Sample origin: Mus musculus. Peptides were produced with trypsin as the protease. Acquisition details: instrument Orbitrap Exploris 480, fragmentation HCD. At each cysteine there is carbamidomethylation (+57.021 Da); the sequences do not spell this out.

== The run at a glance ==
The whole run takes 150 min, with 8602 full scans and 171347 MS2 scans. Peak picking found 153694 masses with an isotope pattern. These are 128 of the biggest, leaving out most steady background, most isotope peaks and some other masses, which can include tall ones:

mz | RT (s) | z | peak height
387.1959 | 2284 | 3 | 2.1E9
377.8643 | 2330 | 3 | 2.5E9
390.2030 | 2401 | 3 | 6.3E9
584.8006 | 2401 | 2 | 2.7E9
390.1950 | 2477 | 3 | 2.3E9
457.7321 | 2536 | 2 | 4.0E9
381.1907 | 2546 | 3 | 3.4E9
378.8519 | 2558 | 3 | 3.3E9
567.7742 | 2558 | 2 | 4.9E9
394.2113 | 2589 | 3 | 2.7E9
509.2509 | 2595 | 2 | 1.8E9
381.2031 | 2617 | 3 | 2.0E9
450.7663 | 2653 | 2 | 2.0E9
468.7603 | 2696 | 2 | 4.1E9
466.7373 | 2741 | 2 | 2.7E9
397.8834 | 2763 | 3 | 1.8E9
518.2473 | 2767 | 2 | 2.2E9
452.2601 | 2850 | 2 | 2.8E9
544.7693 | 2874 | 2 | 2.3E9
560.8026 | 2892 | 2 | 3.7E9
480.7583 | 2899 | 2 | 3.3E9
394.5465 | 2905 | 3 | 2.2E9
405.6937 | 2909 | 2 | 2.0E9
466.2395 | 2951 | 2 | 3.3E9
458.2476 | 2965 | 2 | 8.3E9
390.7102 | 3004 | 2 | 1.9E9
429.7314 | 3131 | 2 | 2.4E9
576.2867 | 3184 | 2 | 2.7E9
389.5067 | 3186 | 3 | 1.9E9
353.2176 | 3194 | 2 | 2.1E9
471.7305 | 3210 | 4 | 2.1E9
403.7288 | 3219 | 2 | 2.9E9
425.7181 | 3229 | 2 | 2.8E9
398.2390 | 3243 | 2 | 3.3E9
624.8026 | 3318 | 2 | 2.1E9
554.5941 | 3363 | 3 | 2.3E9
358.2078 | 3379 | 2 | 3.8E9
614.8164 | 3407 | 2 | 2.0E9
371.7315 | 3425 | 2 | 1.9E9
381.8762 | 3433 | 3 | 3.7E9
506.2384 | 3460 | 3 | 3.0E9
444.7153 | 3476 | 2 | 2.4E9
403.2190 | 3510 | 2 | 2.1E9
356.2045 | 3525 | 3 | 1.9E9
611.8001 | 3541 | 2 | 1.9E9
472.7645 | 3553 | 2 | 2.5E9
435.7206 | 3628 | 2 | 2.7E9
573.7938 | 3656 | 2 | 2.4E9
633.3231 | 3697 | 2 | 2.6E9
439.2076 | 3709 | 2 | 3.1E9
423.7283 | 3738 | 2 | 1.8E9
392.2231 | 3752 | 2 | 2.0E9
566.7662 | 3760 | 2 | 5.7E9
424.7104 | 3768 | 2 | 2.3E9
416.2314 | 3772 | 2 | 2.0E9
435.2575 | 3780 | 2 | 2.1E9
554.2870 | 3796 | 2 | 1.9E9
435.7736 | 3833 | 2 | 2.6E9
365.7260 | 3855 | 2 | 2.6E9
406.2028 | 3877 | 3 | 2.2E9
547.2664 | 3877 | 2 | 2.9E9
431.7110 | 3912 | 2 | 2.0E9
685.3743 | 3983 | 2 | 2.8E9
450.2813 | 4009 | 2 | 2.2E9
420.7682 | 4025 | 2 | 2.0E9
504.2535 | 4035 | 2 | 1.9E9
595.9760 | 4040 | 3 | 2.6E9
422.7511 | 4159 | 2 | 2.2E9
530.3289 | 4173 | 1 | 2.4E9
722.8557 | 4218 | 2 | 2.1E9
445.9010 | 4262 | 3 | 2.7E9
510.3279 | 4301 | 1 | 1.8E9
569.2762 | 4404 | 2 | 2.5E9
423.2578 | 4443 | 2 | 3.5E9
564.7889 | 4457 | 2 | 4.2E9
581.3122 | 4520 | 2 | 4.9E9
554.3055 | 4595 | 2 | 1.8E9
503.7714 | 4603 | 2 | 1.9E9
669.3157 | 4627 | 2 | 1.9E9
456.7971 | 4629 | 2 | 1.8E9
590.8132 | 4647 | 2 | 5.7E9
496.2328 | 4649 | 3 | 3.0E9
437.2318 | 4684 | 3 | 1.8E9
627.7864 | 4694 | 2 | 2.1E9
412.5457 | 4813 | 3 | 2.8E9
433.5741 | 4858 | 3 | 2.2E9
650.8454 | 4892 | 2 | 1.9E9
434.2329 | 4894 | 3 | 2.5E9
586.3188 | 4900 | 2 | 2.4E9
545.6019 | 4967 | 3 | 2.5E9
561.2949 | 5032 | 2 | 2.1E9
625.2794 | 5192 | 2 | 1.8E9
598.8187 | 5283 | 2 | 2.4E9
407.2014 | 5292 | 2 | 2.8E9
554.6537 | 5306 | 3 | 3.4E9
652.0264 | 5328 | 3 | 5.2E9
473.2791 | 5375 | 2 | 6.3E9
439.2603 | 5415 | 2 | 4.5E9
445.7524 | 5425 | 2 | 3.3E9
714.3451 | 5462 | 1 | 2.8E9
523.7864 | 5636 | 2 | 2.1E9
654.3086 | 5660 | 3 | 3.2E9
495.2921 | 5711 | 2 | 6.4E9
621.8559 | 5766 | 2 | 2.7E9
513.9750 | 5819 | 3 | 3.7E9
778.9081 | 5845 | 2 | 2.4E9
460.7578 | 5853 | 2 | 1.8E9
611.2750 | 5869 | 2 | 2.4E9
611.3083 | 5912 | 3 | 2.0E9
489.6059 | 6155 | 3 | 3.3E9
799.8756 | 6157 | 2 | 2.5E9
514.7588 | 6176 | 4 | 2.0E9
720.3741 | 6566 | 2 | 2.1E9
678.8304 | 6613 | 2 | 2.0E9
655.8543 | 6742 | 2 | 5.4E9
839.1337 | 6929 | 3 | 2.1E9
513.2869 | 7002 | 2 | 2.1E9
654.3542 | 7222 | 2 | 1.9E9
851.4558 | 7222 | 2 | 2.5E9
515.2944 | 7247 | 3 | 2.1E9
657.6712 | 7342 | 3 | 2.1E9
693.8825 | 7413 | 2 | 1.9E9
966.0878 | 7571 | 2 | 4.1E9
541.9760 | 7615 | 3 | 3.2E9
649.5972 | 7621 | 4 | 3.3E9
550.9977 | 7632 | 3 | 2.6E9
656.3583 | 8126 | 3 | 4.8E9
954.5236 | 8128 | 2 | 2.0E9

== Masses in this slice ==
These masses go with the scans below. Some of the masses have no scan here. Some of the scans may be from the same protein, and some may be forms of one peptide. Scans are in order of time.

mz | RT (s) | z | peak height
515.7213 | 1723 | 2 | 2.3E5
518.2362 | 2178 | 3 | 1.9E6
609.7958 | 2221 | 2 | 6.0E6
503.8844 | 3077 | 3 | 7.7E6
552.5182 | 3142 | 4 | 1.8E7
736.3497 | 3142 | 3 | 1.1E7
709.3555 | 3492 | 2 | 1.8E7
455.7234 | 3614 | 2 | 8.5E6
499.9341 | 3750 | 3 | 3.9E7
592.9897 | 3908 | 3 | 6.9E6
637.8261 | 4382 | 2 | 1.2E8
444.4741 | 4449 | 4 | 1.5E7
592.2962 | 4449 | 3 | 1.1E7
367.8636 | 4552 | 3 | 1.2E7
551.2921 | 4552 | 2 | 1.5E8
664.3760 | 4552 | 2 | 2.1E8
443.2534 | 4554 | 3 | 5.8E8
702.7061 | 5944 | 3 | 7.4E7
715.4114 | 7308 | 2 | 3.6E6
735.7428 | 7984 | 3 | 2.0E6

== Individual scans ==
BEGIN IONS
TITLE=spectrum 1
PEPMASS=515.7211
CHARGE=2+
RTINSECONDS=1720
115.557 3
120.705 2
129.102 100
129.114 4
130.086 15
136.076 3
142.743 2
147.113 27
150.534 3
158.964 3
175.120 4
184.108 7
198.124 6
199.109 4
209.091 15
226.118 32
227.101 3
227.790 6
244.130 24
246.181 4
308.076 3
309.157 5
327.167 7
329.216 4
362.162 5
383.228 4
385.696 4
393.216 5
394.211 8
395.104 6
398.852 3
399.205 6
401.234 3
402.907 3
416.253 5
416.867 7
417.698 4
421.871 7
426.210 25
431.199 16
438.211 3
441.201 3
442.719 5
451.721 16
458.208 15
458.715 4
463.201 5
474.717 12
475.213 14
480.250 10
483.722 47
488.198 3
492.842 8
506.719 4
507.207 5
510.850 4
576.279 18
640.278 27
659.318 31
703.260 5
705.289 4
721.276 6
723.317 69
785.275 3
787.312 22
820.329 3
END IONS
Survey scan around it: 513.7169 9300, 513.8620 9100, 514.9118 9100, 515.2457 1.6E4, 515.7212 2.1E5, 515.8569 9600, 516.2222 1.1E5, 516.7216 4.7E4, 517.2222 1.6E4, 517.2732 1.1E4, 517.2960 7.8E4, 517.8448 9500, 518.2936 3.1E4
Matched peaks: y1 147.113 | y2 246.181 | y3 393.216 | y4 480.250 | y5 640.278 | y6 787.312 | y7^2+ 458.208 | b2 244.130 | y1-H2O 129.102 | y1-NH3 130.086 | y3-CH4SO 329.216 | y5-CH4SO 576.279 | y6-CH4SO 723.317 | y7-CH4SO^2+ 426.210 | b2-H2O 226.118 | b2-NH3 227.101 | b3-CH4SO 327.167 | b7-CH4SO 820.329 | parent-CH4SO^2+ 483.722 | parent-H2O^2+ 506.719 | parent-NH3^2+ 507.207 | int(M[Oxidation]CS) 395.104
Candidate: DKM[Oxidation]CSM[Oxidation]VK
Posterior probability: 0.99
From: Small ribosomal subunit protein eS1 (Rps3a, P97351)

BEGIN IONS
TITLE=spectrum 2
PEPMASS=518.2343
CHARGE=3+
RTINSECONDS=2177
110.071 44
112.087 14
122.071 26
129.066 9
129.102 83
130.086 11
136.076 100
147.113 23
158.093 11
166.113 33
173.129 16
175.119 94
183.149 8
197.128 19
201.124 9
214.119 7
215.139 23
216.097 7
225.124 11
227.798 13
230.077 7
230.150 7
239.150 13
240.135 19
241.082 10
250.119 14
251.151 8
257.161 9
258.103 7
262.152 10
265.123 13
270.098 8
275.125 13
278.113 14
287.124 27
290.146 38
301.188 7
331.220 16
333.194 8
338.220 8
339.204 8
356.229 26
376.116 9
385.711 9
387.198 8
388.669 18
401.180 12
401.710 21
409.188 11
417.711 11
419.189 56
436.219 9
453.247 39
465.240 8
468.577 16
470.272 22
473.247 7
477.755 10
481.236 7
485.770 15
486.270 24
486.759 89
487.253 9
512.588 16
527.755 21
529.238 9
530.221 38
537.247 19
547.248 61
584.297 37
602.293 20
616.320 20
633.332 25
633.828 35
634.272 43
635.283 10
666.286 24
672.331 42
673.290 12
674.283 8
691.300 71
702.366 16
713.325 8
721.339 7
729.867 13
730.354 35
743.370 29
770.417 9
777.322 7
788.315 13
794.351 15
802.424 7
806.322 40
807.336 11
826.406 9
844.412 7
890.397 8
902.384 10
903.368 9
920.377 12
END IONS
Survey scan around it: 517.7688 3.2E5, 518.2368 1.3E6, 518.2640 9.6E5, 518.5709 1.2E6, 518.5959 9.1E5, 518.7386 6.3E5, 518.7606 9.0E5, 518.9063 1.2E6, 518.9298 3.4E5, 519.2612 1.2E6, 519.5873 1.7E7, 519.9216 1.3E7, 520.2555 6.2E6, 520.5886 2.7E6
Matched peaks: y1 175.119 | y2 290.146 | y3 419.189 | y4 547.248 | y5 634.272 | y6 691.300 | y7 806.322 | y8 920.377 | b2 257.161 | b3 356.229 | b4 470.272 | b5 633.332 | y1-NH3 158.093 | y3-H2O 401.180 | y4-H2O 529.238 | y4-NH3 530.221 | y4-H2O^2+ 265.123 | y6-H2O 673.290 | y7-H2O 788.315 | b2-H2O 239.150 | b2-NH3 240.135 | b3-H2O 338.220 | b3-NH3 339.204 | b4-NH3 453.247 | b6-NH3 730.354 | int(VN) 214.119 | int(SQ) 216.097 | int(ND) 230.077 | int(NY-CO) 250.119 | int(NY) 278.113 | immonium R-NH3 112.087 | immonium Y 136.076
Candidate: KQVNYNDGSQEDR
Posterior probability: 0.90
From: Chromodomain-helicase-DNA-binding protein 4 (Chd4, Q6PDQ2)
Probably mixed in: ELQEQM[Oxidation]SR (2+, m/z 518.74): y2 262.152 | y3 409.188 | y4 537.247 | y5 666.286 | y6 794.351

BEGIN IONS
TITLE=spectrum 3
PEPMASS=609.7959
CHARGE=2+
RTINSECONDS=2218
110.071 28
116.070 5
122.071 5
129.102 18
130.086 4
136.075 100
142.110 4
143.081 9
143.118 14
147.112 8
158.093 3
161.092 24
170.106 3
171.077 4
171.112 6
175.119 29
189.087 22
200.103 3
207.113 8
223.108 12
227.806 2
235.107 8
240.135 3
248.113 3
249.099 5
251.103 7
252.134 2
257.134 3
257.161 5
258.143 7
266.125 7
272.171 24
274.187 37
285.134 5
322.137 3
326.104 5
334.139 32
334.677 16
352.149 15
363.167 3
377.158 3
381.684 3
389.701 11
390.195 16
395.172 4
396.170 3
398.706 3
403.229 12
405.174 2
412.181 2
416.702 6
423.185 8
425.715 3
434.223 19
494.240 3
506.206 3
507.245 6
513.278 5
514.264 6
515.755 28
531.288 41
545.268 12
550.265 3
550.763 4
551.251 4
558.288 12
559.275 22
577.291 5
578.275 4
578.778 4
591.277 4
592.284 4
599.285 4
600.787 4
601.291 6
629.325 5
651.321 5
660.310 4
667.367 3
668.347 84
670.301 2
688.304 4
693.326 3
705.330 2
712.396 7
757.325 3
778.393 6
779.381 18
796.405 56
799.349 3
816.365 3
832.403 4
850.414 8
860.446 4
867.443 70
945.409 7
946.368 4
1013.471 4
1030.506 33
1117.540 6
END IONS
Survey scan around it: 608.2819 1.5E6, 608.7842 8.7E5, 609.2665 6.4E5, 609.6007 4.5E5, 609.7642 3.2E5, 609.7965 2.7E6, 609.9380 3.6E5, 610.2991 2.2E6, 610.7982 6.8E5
Matched peaks: y1 175.119 | y2 274.187 | y3 403.229 | y4 531.288 | y5 668.347 | y5^2+ 334.677 | y6 796.405 | y6^2+ 398.706 | y7 867.443 | y7^2+ 434.223 | y8 1030.506 | y8^2+ 515.755 | y9 1117.540 | y9^2+ 559.275 | b2 189.087 | b3 352.149 | b4 423.185 | b5 551.251 | b6 688.304 | b7 816.365 | b8 945.409 | y1-NH3 158.093 | y2-NH3 257.161 | y4-H2O 513.278 | y4-NH3 514.264 | y5-NH3 651.321 | y6-NH3 779.381 | y6-NH3^2+ 390.195 | y7-NH3 850.414 | y7-NH3^2+ 425.715 | y8-NH3 1013.471 | y8-NH3^2+ 507.245 | y9-H2O^2+ 550.265 | y9-NH3^2+ 550.763 | b2-H2O 171.077 | b3-H2O 334.139 | b4-H2O 405.174 | a2 161.092 | a6 660.310 | parent-H2O^2+ 600.787 | int(AQ) 200.103 | int(YA-CO) 207.113 | int(SY-CO) 223.108 | int(YA) 235.107 | int(SY) 251.103 | int(QH) 266.125 | int(SYA) 322.137 | int(YAQ) 363.167 | immonium H 110.071 | immonium Y 136.075 | parent-H2O^2+ isotope 601.291
Candidate: TSYAQHQQ[Deamidated]VR
Posterior probability: 0.99
From: Small ribosomal subunit protein eS1 (Rps3a, P97351)

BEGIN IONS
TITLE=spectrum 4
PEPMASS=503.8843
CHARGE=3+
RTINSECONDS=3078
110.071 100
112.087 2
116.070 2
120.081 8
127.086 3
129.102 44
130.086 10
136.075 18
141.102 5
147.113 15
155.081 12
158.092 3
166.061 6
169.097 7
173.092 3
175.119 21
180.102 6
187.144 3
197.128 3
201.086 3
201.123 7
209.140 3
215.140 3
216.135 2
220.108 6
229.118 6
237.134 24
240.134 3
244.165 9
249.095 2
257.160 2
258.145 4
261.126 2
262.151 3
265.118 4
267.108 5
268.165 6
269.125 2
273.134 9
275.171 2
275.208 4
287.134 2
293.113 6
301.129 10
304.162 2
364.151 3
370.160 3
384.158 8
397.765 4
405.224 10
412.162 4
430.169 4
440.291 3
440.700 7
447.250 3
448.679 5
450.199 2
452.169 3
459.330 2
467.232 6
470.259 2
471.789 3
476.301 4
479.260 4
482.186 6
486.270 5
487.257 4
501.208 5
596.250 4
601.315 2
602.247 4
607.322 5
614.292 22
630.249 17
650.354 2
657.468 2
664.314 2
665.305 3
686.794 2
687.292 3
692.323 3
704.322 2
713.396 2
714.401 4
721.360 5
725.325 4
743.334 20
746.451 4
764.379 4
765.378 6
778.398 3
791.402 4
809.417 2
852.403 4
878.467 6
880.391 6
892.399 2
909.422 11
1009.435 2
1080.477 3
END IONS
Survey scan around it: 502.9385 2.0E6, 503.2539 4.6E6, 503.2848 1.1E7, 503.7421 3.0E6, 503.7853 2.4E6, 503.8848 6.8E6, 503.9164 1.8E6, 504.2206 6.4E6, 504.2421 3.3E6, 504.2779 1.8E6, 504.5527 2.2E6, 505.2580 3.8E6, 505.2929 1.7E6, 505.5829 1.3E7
Matched peaks: y1 175.119 | y2 304.162 | y4 614.292 | y5 743.334 | y6 880.391 | y6^2+ 440.700 | y7 1009.435 | y8 1080.477 | y10^2+ 686.794 | b2 301.129 | b3 430.169 | b4 501.208 | b5 630.249 | b6^2+ 384.158 | b7^2+ 448.679 | y1-NH3 158.092 | y2-NH3 287.134 | y3-NH3 450.199 | y5-H2O 725.325 | y9-H2O^2+ 596.250 | b3-H2O 412.162 | a2 273.134 | int(EA-CO) 173.092 | int(EA) 201.086 | int(EH-H2O) 249.095 | int(YE-CO) 265.118 | int(EH) 267.108 | int(YE) 293.113 | int(YEA) 364.151 | immonium H 110.071 | immonium R-NH3 112.087 | immonium F 120.081 | immonium Y 136.075 | y10^2+ isotope 687.292
Candidate: HYEAEHEFYER
Posterior probability: 0.99
From: EPM2A-interacting protein 1 (Epm2aip1, Q8VEH5)

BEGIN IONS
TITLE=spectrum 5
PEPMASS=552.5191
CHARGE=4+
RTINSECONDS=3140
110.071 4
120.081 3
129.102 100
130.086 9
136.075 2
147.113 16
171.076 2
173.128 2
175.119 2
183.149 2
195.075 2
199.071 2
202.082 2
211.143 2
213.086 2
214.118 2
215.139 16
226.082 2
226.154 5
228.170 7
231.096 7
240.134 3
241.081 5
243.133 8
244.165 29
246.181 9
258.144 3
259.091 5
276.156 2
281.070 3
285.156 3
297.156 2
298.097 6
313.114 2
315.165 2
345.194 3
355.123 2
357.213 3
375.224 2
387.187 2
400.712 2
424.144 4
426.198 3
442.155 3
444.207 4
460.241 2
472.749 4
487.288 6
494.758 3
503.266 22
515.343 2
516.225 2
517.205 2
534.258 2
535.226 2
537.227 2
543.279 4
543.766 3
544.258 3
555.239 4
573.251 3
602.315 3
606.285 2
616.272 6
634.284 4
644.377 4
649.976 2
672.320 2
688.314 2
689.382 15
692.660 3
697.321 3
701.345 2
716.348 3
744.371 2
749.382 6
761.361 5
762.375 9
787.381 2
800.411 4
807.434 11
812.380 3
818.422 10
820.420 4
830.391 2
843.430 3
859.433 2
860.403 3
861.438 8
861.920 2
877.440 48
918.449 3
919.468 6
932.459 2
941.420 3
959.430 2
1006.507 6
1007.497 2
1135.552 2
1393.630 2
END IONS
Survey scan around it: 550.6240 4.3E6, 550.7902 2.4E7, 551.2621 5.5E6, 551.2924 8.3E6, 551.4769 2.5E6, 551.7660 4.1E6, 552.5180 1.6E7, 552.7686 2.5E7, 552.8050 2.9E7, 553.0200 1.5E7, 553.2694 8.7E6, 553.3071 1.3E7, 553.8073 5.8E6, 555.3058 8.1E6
Matched peaks: y1 147.113 | y2 246.181 | y3 375.224 | y6 689.382 | y6^2+ 345.194 | y7 818.422 | y8 919.468 | y8^2+ 460.241 | y9 1006.507 | y10 1135.552 | y12 1393.630 | y12^2+ 697.321 | y13^2+ 761.361 | y15^2+ 861.438 | y16^2+ 918.449 | b2 243.133 | b5 573.251 | y1-H2O 129.102 | y1-NH3 130.086 | y3-H2O 357.213 | y7-H2O 800.411 | y7-H2O^2+ 400.712 | y9-H2O^2+ 494.758 | y12-H2O^2+ 688.314 | b5-H2O 555.239 | a2 215.139 | int(NSL-H2O) 297.156 | int(NSL) 315.165 | int(KEE) 387.187 | int(ENSL) 444.207
Candidate: IEENSLKEEESTEGEKEVK
Posterior probability: 0.99
From: Chromodomain-helicase-DNA-binding protein 4 (Chd4, Q6PDQ2)
Probably mixed in: VKGAFDGSVPK (2+, m/z 552.81): b2 228.170 | y2 244.165 | y5 487.288 | y6 602.315 | y7 749.382 | b8 762.375 | y8 820.420 | y9 877.440

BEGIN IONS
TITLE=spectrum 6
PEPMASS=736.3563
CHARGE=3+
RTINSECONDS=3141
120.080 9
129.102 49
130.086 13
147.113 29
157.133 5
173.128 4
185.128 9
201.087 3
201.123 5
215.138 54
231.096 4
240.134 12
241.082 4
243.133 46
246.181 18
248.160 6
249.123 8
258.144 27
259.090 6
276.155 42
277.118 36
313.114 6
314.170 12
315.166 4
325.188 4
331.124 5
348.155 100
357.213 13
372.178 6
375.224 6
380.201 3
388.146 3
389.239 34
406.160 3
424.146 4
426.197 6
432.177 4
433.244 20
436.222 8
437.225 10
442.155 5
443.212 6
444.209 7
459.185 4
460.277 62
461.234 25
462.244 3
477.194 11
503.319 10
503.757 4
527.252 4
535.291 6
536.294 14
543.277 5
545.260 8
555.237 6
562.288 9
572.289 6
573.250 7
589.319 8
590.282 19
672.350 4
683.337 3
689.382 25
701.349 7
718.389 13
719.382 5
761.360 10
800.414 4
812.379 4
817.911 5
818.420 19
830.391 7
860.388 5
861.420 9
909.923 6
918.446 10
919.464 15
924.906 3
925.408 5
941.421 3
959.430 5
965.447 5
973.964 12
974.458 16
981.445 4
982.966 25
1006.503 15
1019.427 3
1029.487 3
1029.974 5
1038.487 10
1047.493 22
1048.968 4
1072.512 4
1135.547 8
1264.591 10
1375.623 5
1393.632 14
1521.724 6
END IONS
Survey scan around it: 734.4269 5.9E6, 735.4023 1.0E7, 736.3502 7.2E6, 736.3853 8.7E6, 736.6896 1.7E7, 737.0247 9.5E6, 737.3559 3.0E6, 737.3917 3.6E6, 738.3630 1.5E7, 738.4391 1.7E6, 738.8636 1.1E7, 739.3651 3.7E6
The same neutral mass as scan 5, in a different charge state and at about the same time. Recurring here: scan 5's y7, y8, y9, y10, y12, y13^2+, y15^2+ and y16^2+.
Matched peaks: y1 147.113 | y2 246.181 | y3 375.224 | y4 503.319 | y6 689.382 | y7 818.420 | y8 919.464 | y9 1006.503 | y9^2+ 503.757 | y10 1135.547 | y11 1264.591 | y12 1393.632 | y13 1521.724 | y13^2+ 761.360 | y14^2+ 817.911 | y15^2+ 861.420 | y16^2+ 918.446 | y17^2+ 982.966 | y18^2+ 1047.493 | b2 243.133 | b3 372.178 | b5 573.250 | b9 1072.512 | b17^2+ 981.445 | y1-H2O 129.102 | y1-NH3 130.086 | y3-H2O 357.213 | y6-NH3 672.350 | y7-H2O 800.414 | y12-H2O 1375.623 | y16-NH3^2+ 909.923 | y17-H2O^2+ 973.964 | y17-NH3^2+ 974.458 | y18-H2O^2+ 1038.487 | b5-H2O 555.237 | a2 215.138 | a5 545.260 | int(ENS-H2O) 313.114 | int(NSL) 315.166 | int(ENS) 331.124 | int(ENSL) 444.209
Candidate: IEENSLKEEESTEGEKEVK
Posterior probability: 0.99
From: Chromodomain-helicase-DNA-binding protein 4 (Chd4, Q6PDQ2)

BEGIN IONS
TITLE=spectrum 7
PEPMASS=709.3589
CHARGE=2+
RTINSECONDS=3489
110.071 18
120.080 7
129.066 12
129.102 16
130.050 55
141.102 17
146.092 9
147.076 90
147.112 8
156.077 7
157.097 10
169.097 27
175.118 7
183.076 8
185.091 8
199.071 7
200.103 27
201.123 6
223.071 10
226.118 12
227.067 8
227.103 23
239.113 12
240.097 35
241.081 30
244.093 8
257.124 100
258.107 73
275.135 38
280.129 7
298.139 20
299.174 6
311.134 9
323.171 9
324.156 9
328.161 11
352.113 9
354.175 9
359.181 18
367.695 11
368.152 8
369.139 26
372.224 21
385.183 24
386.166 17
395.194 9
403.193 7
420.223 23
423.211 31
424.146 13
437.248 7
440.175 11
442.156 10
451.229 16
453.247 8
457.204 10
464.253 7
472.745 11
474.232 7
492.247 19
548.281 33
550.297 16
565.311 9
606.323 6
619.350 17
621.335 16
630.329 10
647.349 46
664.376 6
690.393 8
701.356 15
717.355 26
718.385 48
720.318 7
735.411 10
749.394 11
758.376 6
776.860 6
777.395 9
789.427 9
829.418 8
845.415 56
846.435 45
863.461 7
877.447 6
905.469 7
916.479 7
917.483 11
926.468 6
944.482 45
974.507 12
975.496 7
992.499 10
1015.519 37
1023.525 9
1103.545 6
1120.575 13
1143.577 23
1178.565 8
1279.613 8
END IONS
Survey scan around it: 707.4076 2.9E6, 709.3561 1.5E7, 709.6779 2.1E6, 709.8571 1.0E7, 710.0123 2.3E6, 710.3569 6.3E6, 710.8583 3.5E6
Matched peaks: y1 147.076 | y2 275.135 | y3 403.193 | y4 474.232 | y6 701.356 | y7 829.418 | y8 926.468 | y9 1023.525 | y10 1120.575 | b2 169.097 | b3 298.139 | b4 395.194 | b5 492.247 | b7 717.355 | b8 845.415 | b9 944.482 | b10 1015.519 | b11 1143.577 | y1-H2O 129.066 | y1-NH3 130.050 | y2-H2O 257.124 | y2-NH3 258.107 | y3-H2O 385.183 | y3-NH3 386.166 | y4-NH3 457.204 | y10-NH3 1103.545 | b3-H2O 280.129 | a2 141.102 | a5 464.253 | int(QVA) 299.174 | int(PPQ) 323.171 | int(PEP) 324.156 | int(AQQ) 328.161 | int(PQQ) 354.175 | int(PPPQ) 420.223 | int(PPQQ) 451.229 | int(PQQV) 453.247 | int(PPPQQ) 548.281 | int(PPQQV) 550.297 | int(PPQQVA) 621.335 | int(PPPQQV) 647.349
Candidate: APEPPPQQVAQQQ
Posterior probability: 0.99
From: Chromodomain-helicase-DNA-binding protein 4 (Chd4, Q6PDQ2)

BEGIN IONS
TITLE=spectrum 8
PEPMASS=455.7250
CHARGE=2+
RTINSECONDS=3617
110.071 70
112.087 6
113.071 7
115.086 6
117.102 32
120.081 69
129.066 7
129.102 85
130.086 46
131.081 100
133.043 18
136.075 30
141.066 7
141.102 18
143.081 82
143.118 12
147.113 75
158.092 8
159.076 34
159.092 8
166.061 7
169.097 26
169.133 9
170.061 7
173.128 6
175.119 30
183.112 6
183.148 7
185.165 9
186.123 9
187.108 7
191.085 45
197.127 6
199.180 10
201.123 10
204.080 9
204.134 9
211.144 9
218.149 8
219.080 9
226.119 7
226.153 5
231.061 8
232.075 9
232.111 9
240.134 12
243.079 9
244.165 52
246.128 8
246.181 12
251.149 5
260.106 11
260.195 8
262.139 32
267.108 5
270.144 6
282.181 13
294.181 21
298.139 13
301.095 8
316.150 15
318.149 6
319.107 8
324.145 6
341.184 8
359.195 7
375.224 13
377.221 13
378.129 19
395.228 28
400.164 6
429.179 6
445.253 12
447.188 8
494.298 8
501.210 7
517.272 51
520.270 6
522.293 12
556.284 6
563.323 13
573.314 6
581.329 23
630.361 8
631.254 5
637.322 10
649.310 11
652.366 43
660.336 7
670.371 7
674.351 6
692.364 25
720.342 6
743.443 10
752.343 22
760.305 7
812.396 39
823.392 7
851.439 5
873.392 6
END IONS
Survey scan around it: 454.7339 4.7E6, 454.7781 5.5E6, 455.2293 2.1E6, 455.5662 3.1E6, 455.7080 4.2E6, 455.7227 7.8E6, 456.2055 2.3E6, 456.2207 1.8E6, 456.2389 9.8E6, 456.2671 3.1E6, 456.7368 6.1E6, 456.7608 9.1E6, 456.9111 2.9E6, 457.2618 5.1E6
Matched peaks: y1 147.113 | y2 246.181 | y3 377.221 | y5 563.323 | y6 692.364 | b2 219.080 | y1-H2O 129.102 | y1-NH3 130.086 | y6-H2O 674.351 | a2 191.085
Candidate: SMESVMVK
Posterior probability: 0.90
From: DNA-directed RNA polymerase II subunit RPB1 (Polr2a, P08775)

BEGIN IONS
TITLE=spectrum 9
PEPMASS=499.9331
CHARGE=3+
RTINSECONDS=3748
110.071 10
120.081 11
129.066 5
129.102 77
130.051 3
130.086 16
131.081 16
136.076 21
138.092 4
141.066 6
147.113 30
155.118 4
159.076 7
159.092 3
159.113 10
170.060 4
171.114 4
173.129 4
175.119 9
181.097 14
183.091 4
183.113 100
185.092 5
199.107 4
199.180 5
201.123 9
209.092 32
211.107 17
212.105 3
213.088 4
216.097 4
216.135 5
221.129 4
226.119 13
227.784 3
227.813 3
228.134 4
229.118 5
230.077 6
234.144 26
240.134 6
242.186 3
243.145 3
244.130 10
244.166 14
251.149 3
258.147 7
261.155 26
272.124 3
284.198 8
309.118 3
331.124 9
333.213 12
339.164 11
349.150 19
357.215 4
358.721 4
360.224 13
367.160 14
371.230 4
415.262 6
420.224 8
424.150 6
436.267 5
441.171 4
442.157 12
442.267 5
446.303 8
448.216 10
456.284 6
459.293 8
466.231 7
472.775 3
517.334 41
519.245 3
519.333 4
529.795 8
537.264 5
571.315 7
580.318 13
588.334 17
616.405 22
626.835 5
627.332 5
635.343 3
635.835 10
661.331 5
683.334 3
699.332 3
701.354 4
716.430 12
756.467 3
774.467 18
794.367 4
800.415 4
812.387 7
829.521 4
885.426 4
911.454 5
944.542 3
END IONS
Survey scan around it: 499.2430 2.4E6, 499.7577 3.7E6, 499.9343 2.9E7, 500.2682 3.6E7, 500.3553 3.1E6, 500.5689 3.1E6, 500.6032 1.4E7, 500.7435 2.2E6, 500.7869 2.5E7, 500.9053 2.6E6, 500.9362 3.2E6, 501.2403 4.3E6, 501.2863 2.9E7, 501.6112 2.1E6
Matched peaks: y1 147.113 | y2 261.155 | y2^2+ 131.081 | y3 360.224 | y4 459.293 | y5 588.334 | y6 716.430 | y6^2+ 358.721 | y7 829.521 | y7^2+ 415.262 | y8 944.542 | y8^2+ 472.775 | y9^2+ 529.795 | y10^2+ 571.315 | y11^2+ 635.343 | b2 229.118 | y1-H2O 129.102 | y1-NH3 130.086 | y2-H2O 243.145 | y2-NH3 244.130 | y4-NH3 442.267 | y11-NH3^2+ 626.835 | b2-H2O 211.107 | b3-H2O 339.164 | a2 201.123 | int(DLK) 357.215 | int(LKE) 371.230 | int(QT[Dehydrated]ND) 441.171 | int(KEVV) 456.284 | y11-NH3^2+ isotope 627.332
Candidate: EVQT[Dehydrated]NDLKEVVNK
Posterior probability: 0.85
From: Small ribosomal subunit protein eS1 (Rps3a, P97351)

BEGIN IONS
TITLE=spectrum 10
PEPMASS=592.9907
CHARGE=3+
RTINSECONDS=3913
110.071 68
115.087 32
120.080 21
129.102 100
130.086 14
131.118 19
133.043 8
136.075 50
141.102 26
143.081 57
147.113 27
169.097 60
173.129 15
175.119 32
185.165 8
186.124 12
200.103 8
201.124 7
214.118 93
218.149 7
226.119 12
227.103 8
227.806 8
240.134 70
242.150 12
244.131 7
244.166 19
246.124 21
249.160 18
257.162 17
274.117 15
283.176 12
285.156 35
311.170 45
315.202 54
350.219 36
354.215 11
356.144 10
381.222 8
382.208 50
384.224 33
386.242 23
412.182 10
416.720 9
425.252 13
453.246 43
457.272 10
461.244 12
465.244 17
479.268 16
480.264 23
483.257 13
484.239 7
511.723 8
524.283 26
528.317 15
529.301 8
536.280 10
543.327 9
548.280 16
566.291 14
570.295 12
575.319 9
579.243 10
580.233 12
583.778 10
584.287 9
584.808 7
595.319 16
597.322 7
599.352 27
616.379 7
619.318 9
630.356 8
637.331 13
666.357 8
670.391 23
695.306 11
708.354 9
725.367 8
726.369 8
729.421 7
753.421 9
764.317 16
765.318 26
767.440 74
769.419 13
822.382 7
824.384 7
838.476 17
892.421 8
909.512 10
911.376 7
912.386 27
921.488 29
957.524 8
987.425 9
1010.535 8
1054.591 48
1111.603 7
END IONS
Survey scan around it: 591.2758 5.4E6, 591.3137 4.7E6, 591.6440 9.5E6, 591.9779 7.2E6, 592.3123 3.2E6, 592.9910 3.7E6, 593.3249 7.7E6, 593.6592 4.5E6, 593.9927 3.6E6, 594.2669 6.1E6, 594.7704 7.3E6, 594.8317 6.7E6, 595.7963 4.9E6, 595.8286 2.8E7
Matched peaks: y1 147.113 | y2 218.149 | y3 315.202 | y4 386.242 | y5 457.272 | y6 528.317 | y7 599.352 | y8 670.391 | y9 767.440 | y9^2+ 384.224 | y10 838.476 | y11 909.512 | y13 1111.603 | b2 143.081 | b3 214.118 | b4 285.156 | b5 382.208 | b6 453.246 | b7 524.283 | b8 595.319 | b9 666.357 | b13 1010.535 | y1-H2O 129.102 | y1-NH3 130.086 | y2-NH3 201.124 | b12-H2O 921.488 | a2 115.087 | a3 186.124 | a4 257.162 | a5 354.215 | a6 425.252 | int(AAT-H2O) 226.119 | int(AAP) 240.134 | int(AAT) 244.131 | int(AAAP) 311.170 | int(PAAAAT) 483.257
Candidate: AAAAPAAAATTAAPAAAAAPAK
Posterior probability: 0.99
From: Large ribosomal subunit protein uL10 (Rplp0, P14869)

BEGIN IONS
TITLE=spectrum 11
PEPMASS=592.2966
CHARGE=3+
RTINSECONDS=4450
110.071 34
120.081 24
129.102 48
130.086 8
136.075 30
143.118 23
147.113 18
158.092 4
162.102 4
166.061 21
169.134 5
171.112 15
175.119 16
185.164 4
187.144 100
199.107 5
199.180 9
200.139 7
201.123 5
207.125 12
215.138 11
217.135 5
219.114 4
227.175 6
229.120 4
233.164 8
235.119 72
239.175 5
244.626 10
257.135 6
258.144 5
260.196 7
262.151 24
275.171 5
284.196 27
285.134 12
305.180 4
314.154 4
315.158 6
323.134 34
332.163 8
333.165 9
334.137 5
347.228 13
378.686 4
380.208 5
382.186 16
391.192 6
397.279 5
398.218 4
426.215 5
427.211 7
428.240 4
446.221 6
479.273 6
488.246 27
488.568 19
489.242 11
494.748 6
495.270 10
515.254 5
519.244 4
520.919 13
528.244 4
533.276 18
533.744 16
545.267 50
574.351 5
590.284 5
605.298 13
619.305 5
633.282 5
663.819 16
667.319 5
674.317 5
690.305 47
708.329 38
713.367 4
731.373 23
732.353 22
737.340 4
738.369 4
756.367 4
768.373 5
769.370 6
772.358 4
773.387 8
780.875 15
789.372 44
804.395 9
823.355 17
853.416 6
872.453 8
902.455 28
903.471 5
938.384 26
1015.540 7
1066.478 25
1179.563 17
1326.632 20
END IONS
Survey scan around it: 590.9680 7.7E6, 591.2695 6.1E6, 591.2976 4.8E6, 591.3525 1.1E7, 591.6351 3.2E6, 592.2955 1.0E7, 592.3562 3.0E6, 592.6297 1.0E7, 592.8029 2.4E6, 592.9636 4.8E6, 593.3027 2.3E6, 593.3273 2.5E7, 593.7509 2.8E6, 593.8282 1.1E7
Matched peaks: y1 175.119 | y2 262.151 | y3 391.192 | y4 488.246 | y4^2+ 244.626 | y5 545.267 | y6 708.329 | y7 823.355 | y8 938.384 | y9 1066.478 | y9^2+ 533.744 | y10 1179.563 | y10^2+ 590.284 | y11 1326.632 | y11^2+ 663.819 | y12^2+ 732.353 | y12^3+ 488.568 | y13^2+ 780.875 | y13^3+ 520.919 | b2 215.138 | y1-NH3 158.092 | y5-NH3 528.244 | y13-NH3^2+ 772.358 | a2 187.144 | a3 284.196 | int(PH-CO) 207.125 | int(PH) 235.119 | int(HF) 285.134 | int(PHF) 382.186 | int(HFI) 398.218 | int(LPHF) 495.270 | immonium H 110.071 | immonium F 120.081 | immonium Y 136.075
Candidate: TLPHFIKDDYGPESR
Posterior probability: 0.99
From: DNA-directed RNA polymerase II subunit RPB1 (Polr2a, P08775)

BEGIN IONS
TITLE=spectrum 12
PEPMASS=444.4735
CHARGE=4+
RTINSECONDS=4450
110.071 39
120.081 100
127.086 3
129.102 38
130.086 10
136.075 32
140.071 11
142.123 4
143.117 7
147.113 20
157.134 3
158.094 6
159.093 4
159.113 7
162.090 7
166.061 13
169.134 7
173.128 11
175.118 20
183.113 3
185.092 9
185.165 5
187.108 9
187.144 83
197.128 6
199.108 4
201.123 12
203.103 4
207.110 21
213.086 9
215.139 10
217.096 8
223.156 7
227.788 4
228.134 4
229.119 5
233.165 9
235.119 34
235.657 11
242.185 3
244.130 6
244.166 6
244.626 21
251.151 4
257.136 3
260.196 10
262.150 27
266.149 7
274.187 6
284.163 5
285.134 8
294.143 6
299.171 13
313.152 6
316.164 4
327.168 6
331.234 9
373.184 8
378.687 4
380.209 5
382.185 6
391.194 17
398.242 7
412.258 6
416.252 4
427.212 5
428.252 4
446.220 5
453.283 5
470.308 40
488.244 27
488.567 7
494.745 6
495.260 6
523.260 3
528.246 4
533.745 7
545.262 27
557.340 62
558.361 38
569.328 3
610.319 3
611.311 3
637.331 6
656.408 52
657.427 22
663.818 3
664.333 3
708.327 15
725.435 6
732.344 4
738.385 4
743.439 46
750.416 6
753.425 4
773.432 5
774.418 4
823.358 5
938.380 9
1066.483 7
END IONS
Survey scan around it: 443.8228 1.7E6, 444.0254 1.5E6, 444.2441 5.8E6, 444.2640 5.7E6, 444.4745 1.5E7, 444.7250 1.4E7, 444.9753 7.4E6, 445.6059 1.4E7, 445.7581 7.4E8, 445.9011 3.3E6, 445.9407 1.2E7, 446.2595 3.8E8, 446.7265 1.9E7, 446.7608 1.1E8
The same neutral mass as scan 11, at another charge and at about the same time. The peaks in common include that scan's y6, y7, y8, y9, y9^2+, y11^2+, y12^2+ and y12^3+.
Matched peaks: y1 175.118 | y2 262.150 | y3 391.194 | y4 488.244 | y4^2+ 244.626 | y5 545.262 | y6 708.327 | y7 823.358 | y8 938.380 | y9 1066.483 | y9^2+ 533.745 | y11^2+ 663.818 | y12^2+ 732.344 | y12^3+ 488.567 | b2 215.139 | y1-NH3 158.094 | y3-H2O 373.184 | y5-NH3 528.246 | b2-H2O 197.128 | a2 187.144 | int(PHF) 382.185 | immonium H 110.071 | immonium F 120.081 | immonium Y 136.075
Candidate: TLPHFIKDDYGPESR
Posterior probability: 0.99
From: DNA-directed RNA polymerase II subunit RPB1 (Polr2a, P08775)

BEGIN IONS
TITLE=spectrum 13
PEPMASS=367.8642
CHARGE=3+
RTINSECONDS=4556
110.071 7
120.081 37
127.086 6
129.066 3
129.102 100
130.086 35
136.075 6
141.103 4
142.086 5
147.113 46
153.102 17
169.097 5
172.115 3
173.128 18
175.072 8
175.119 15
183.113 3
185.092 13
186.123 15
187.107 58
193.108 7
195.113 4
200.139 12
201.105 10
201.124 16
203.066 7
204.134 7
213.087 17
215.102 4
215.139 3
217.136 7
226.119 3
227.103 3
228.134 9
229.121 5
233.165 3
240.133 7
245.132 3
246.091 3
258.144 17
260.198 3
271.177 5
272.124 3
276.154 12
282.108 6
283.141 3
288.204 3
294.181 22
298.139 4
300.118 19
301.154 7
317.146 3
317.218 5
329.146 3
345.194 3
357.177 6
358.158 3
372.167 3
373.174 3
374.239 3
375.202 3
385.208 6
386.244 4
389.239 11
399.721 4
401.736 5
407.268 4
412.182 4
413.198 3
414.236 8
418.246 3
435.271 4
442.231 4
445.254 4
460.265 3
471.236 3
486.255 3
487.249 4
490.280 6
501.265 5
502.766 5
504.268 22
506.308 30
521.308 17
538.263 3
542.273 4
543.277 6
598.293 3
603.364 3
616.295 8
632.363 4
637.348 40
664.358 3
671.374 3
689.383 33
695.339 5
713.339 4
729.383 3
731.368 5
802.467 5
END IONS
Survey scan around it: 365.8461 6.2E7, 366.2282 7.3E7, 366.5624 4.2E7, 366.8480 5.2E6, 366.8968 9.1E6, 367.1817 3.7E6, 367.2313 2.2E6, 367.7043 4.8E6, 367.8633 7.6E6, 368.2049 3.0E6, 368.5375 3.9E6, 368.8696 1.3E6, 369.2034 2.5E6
Matched peaks: y1 147.113 | y2 276.154 | y3 389.239 | y4 504.268 | y5 632.363 | y6 689.383 | y6^2+ 345.194 | y7 802.467 | y7^2+ 401.736 | y8^2+ 445.254 | y9^2+ 502.766 | b2 213.087 | b3 300.118 | b4 413.198 | b7 713.339 | b7^2+ 357.177 | y1-H2O 129.102 | y1-NH3 130.086 | y2-H2O 258.144 | y4-H2O 486.255 | y6-H2O 671.374 | b3-H2O 282.108 | b7-H2O 695.339 | a2 185.092 | a3 272.124 | a4 385.208 | int(DIE) 358.158 | int(DSIG) 373.174 | int(IGKD) 414.236
Candidate: PDSIGKDIEK
Posterior probability: 0.99
From: Small ribosomal subunit protein eS1 (Rps3a, P97351)

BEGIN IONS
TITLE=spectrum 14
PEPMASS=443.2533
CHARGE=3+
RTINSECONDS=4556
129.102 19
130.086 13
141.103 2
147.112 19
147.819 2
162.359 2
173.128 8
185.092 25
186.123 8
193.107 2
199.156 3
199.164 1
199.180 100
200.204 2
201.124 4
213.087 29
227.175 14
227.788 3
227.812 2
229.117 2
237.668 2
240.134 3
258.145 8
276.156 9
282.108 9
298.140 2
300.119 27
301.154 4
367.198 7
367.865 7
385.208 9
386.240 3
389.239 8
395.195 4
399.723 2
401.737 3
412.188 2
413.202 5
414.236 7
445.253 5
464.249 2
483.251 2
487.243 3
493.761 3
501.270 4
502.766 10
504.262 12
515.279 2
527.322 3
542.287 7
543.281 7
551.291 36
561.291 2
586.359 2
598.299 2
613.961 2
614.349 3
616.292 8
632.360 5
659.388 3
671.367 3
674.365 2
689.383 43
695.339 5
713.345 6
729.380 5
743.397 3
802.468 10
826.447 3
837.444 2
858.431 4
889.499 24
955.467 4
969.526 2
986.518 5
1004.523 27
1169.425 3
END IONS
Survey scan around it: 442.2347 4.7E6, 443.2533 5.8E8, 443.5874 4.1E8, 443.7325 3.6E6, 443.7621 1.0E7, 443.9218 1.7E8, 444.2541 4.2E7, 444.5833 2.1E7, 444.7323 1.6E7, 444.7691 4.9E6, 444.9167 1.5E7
Relative to scan 13, this peptide measures about 226.17 Da heavier. Shared peaks include that scan's y3, y4, y5, y6, y7, y7^2+, y8^2+ and y9^2+.
Matched peaks: y1 147.112 | y2 276.156 | y3 389.239 | y4 504.262 | y5 632.360 | y6 689.383 | y7 802.468 | y7^2+ 401.737 | y8 889.499 | y8^2+ 445.253 | y9 1004.523 | y9^2+ 502.766 | y10^2+ 551.291 | y10^3+ 367.865 | b2 227.175 | y1-H2O 129.102 | y1-NH3 130.086 | y2-H2O 258.145 | y4-NH3 487.243 | y5-H2O 614.349 | y6-H2O 671.367 | y9-H2O 986.518 | y9-H2O^2+ 493.761 | y10-H2O^2+ 542.287 | a2 199.180 | int(SI-CO) 173.128 | int(PD-CO) 185.092 | int(GK) 186.123 | int(SI) 201.124 | int(PD) 213.087 | int(DI) 229.117 | int(PDS-H2O) 282.108 | int(PDS) 300.119 | int(SIGK) 386.240 | int(IPDS) 413.202 | int(IGKD) 414.236
Candidate: LIPDSIGKDIEK
Posterior probability: 0.99
From: Small ribosomal subunit protein eS1 (Rps3a, P97351)

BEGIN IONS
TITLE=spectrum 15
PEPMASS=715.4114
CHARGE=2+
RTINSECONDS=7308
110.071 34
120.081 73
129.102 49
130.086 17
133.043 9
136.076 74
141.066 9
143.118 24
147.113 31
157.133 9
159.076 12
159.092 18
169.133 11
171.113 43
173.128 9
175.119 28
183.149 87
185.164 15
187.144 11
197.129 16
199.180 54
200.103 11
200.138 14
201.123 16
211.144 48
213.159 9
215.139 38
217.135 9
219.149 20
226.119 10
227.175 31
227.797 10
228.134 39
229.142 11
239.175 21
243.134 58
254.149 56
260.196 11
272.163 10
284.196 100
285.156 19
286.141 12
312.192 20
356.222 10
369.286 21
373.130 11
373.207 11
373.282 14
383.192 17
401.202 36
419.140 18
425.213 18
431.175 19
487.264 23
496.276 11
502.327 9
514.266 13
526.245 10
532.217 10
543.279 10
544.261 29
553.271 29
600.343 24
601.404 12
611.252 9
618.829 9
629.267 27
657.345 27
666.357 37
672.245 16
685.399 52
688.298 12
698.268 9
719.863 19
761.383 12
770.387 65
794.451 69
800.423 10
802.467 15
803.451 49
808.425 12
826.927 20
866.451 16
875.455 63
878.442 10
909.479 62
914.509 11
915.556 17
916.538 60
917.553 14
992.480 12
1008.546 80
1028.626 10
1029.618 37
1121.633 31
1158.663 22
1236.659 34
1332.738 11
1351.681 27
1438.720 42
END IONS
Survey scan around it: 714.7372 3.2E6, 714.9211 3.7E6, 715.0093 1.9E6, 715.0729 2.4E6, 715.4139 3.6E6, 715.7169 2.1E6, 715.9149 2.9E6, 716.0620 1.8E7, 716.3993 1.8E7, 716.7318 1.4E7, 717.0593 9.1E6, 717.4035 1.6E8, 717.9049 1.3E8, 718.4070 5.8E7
Matched peaks: y1 147.113 | y2 260.196 | y3 373.282 | y4 502.327 | y7 803.451 | y8 916.538 | y9 1029.618 | y10 1158.663 | b2 159.076 | b3 272.163 | b4 401.202 | y1-H2O 129.102 | y1-NH3 130.086 | b2-H2O 141.066 | b3-H2O 254.149 | b4-H2O 383.192 | b5-H2O 496.276 | a4 373.207
Candidate: GTIEILSDVQ[Deamidated]LIK
Posterior probability: 0.99
From: Large ribosomal subunit protein uL10 (Rplp0, P14869)

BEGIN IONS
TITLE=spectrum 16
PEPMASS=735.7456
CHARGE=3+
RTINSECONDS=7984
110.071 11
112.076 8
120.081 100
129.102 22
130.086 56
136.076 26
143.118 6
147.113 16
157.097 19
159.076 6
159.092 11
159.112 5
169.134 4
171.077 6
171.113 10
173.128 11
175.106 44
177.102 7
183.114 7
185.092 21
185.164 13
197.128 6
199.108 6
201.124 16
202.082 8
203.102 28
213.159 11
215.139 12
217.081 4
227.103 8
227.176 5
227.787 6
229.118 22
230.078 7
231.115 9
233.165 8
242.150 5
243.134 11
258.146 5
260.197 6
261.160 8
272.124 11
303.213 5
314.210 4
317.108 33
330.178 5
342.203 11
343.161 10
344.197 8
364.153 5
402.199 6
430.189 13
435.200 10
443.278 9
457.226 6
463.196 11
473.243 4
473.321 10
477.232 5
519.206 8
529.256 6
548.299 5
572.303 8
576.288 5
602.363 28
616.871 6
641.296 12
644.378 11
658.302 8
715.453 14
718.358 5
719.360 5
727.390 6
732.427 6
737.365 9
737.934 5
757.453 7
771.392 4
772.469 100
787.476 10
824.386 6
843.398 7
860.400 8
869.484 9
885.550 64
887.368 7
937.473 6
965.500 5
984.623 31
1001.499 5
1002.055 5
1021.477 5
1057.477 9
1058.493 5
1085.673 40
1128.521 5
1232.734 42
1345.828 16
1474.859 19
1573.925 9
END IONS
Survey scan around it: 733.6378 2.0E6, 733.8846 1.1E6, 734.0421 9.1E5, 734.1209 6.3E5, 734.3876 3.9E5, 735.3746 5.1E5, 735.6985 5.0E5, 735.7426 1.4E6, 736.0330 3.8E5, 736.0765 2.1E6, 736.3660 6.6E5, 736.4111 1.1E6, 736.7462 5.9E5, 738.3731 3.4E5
Matched peaks: y1 147.113 | y2 303.213 | y4 473.321 | y5 602.363 | y6 715.453 | y7 772.469 | y8 885.550 | y8^2+ 443.278 | y9 984.623 | y10 1085.673 | y11 1232.734 | y11^2+ 616.871 | y12 1345.828 | y13 1474.859 | y13^2+ 737.934 | y14 1573.925 | y14^2+ 787.476 | y18^2+ 1002.055 | b2 203.102 | b5 519.206 | b8 860.400 | y1-H2O 129.102 | y1-NH3 130.086 | b2-H2O 185.092 | b3-H2O 272.124 | a2 175.106 | int(LG-CO) 143.118 | int(LG) 171.113 | int(TV-CO) 173.128 | int(TV-H2O) 183.114 | int(IV-CO) 185.164 | int(TV) 201.124 | int(SN) 202.082 | int(IV) 213.159 | int(EI-CO) 215.139 | int(DI) 229.118 | int(ND) 230.078 | int(IF-CO) 233.165 | int(EI) 243.134 | int(IF) 261.160 | int(TVL) 314.210 | int(SND) 317.108 | int(IVE) 342.203 | int(NDI) 343.161 | int(SNDI) 430.189 | int(DIVE) 457.226 | immonium F 120.081
Candidate: TTSNDIVEIFTVLGIEAVRK
Posterior probability: 0.90
From: DNA-directed RNA polymerase II subunit RPB1 (Polr2a, P08775)

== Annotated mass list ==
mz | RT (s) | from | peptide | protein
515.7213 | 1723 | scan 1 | DKM[Oxidation]CSM[Oxidation]VK | Rps3a
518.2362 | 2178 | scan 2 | KQVNYNDGSQEDR | Chd4
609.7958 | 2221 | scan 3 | TSYAQHQQ[Deamidated]VR | Rps3a
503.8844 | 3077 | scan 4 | HYEAEHEFYER | Epm2aip1
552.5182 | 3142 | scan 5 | IEENSLKEEESTEGEKEVK | Chd4
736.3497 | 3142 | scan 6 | IEENSLKEEESTEGEKEVK | Chd4
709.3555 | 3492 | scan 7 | APEPPPQQVAQQQ | Chd4
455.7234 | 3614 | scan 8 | SMESVMVK | Polr2a
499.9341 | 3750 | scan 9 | EVQT[Dehydrated]NDLKEVVNK | Rps3a
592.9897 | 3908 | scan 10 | AAAAPAAAATTAAPAAAAAPAK | Rplp0
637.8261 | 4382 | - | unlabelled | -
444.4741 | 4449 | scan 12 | TLPHFIKDDYGPESR | Polr2a
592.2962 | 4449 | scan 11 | TLPHFIKDDYGPESR | Polr2a
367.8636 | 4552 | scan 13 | PDSIGKDIEK | Rps3a
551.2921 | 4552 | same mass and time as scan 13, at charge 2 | PDSIGKDIEK | Rps3a
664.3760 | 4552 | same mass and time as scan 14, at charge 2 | LIPDSIGKDIEK | Rps3a
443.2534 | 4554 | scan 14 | LIPDSIGKDIEK | Rps3a
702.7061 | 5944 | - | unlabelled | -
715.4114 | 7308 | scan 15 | GTIEILSDVQ[Deamidated]LIK | Rplp0
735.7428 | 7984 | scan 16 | TTSNDIVEIFTVLGIEAVRK | Polr2a

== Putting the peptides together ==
- Scans 1, 3, 9, 13 and 14: 5 peptides of Small ribosomal subunit protein eS1 (Rps3a, P97351). These scans cover residues 108-115, 153-162 and 175-199 of its 264 residues.
- Scans 2, 5, 6 and 7: 3 peptides of Chromodomain-helicase-DNA-binding protein 4 (Chd4, Q6PDQ2). These scans cover residues 1334-1346, 1559-1577 and 1903-1915 of its 1915 residues.
- Scans 8, 11, 12 and 16: 3 peptides of DNA-directed RNA polymerase II subunit RPB1 (Polr2a, P08775). These scans cover residues 806-820, 867-874 and 1357-1376 of its 1970 residues.
- Scans 10 and 15: 2 peptides of Large ribosomal subunit protein uL10 (Rplp0, P14869). These scans cover residues 150-162 and 276-297 of its 317 residues.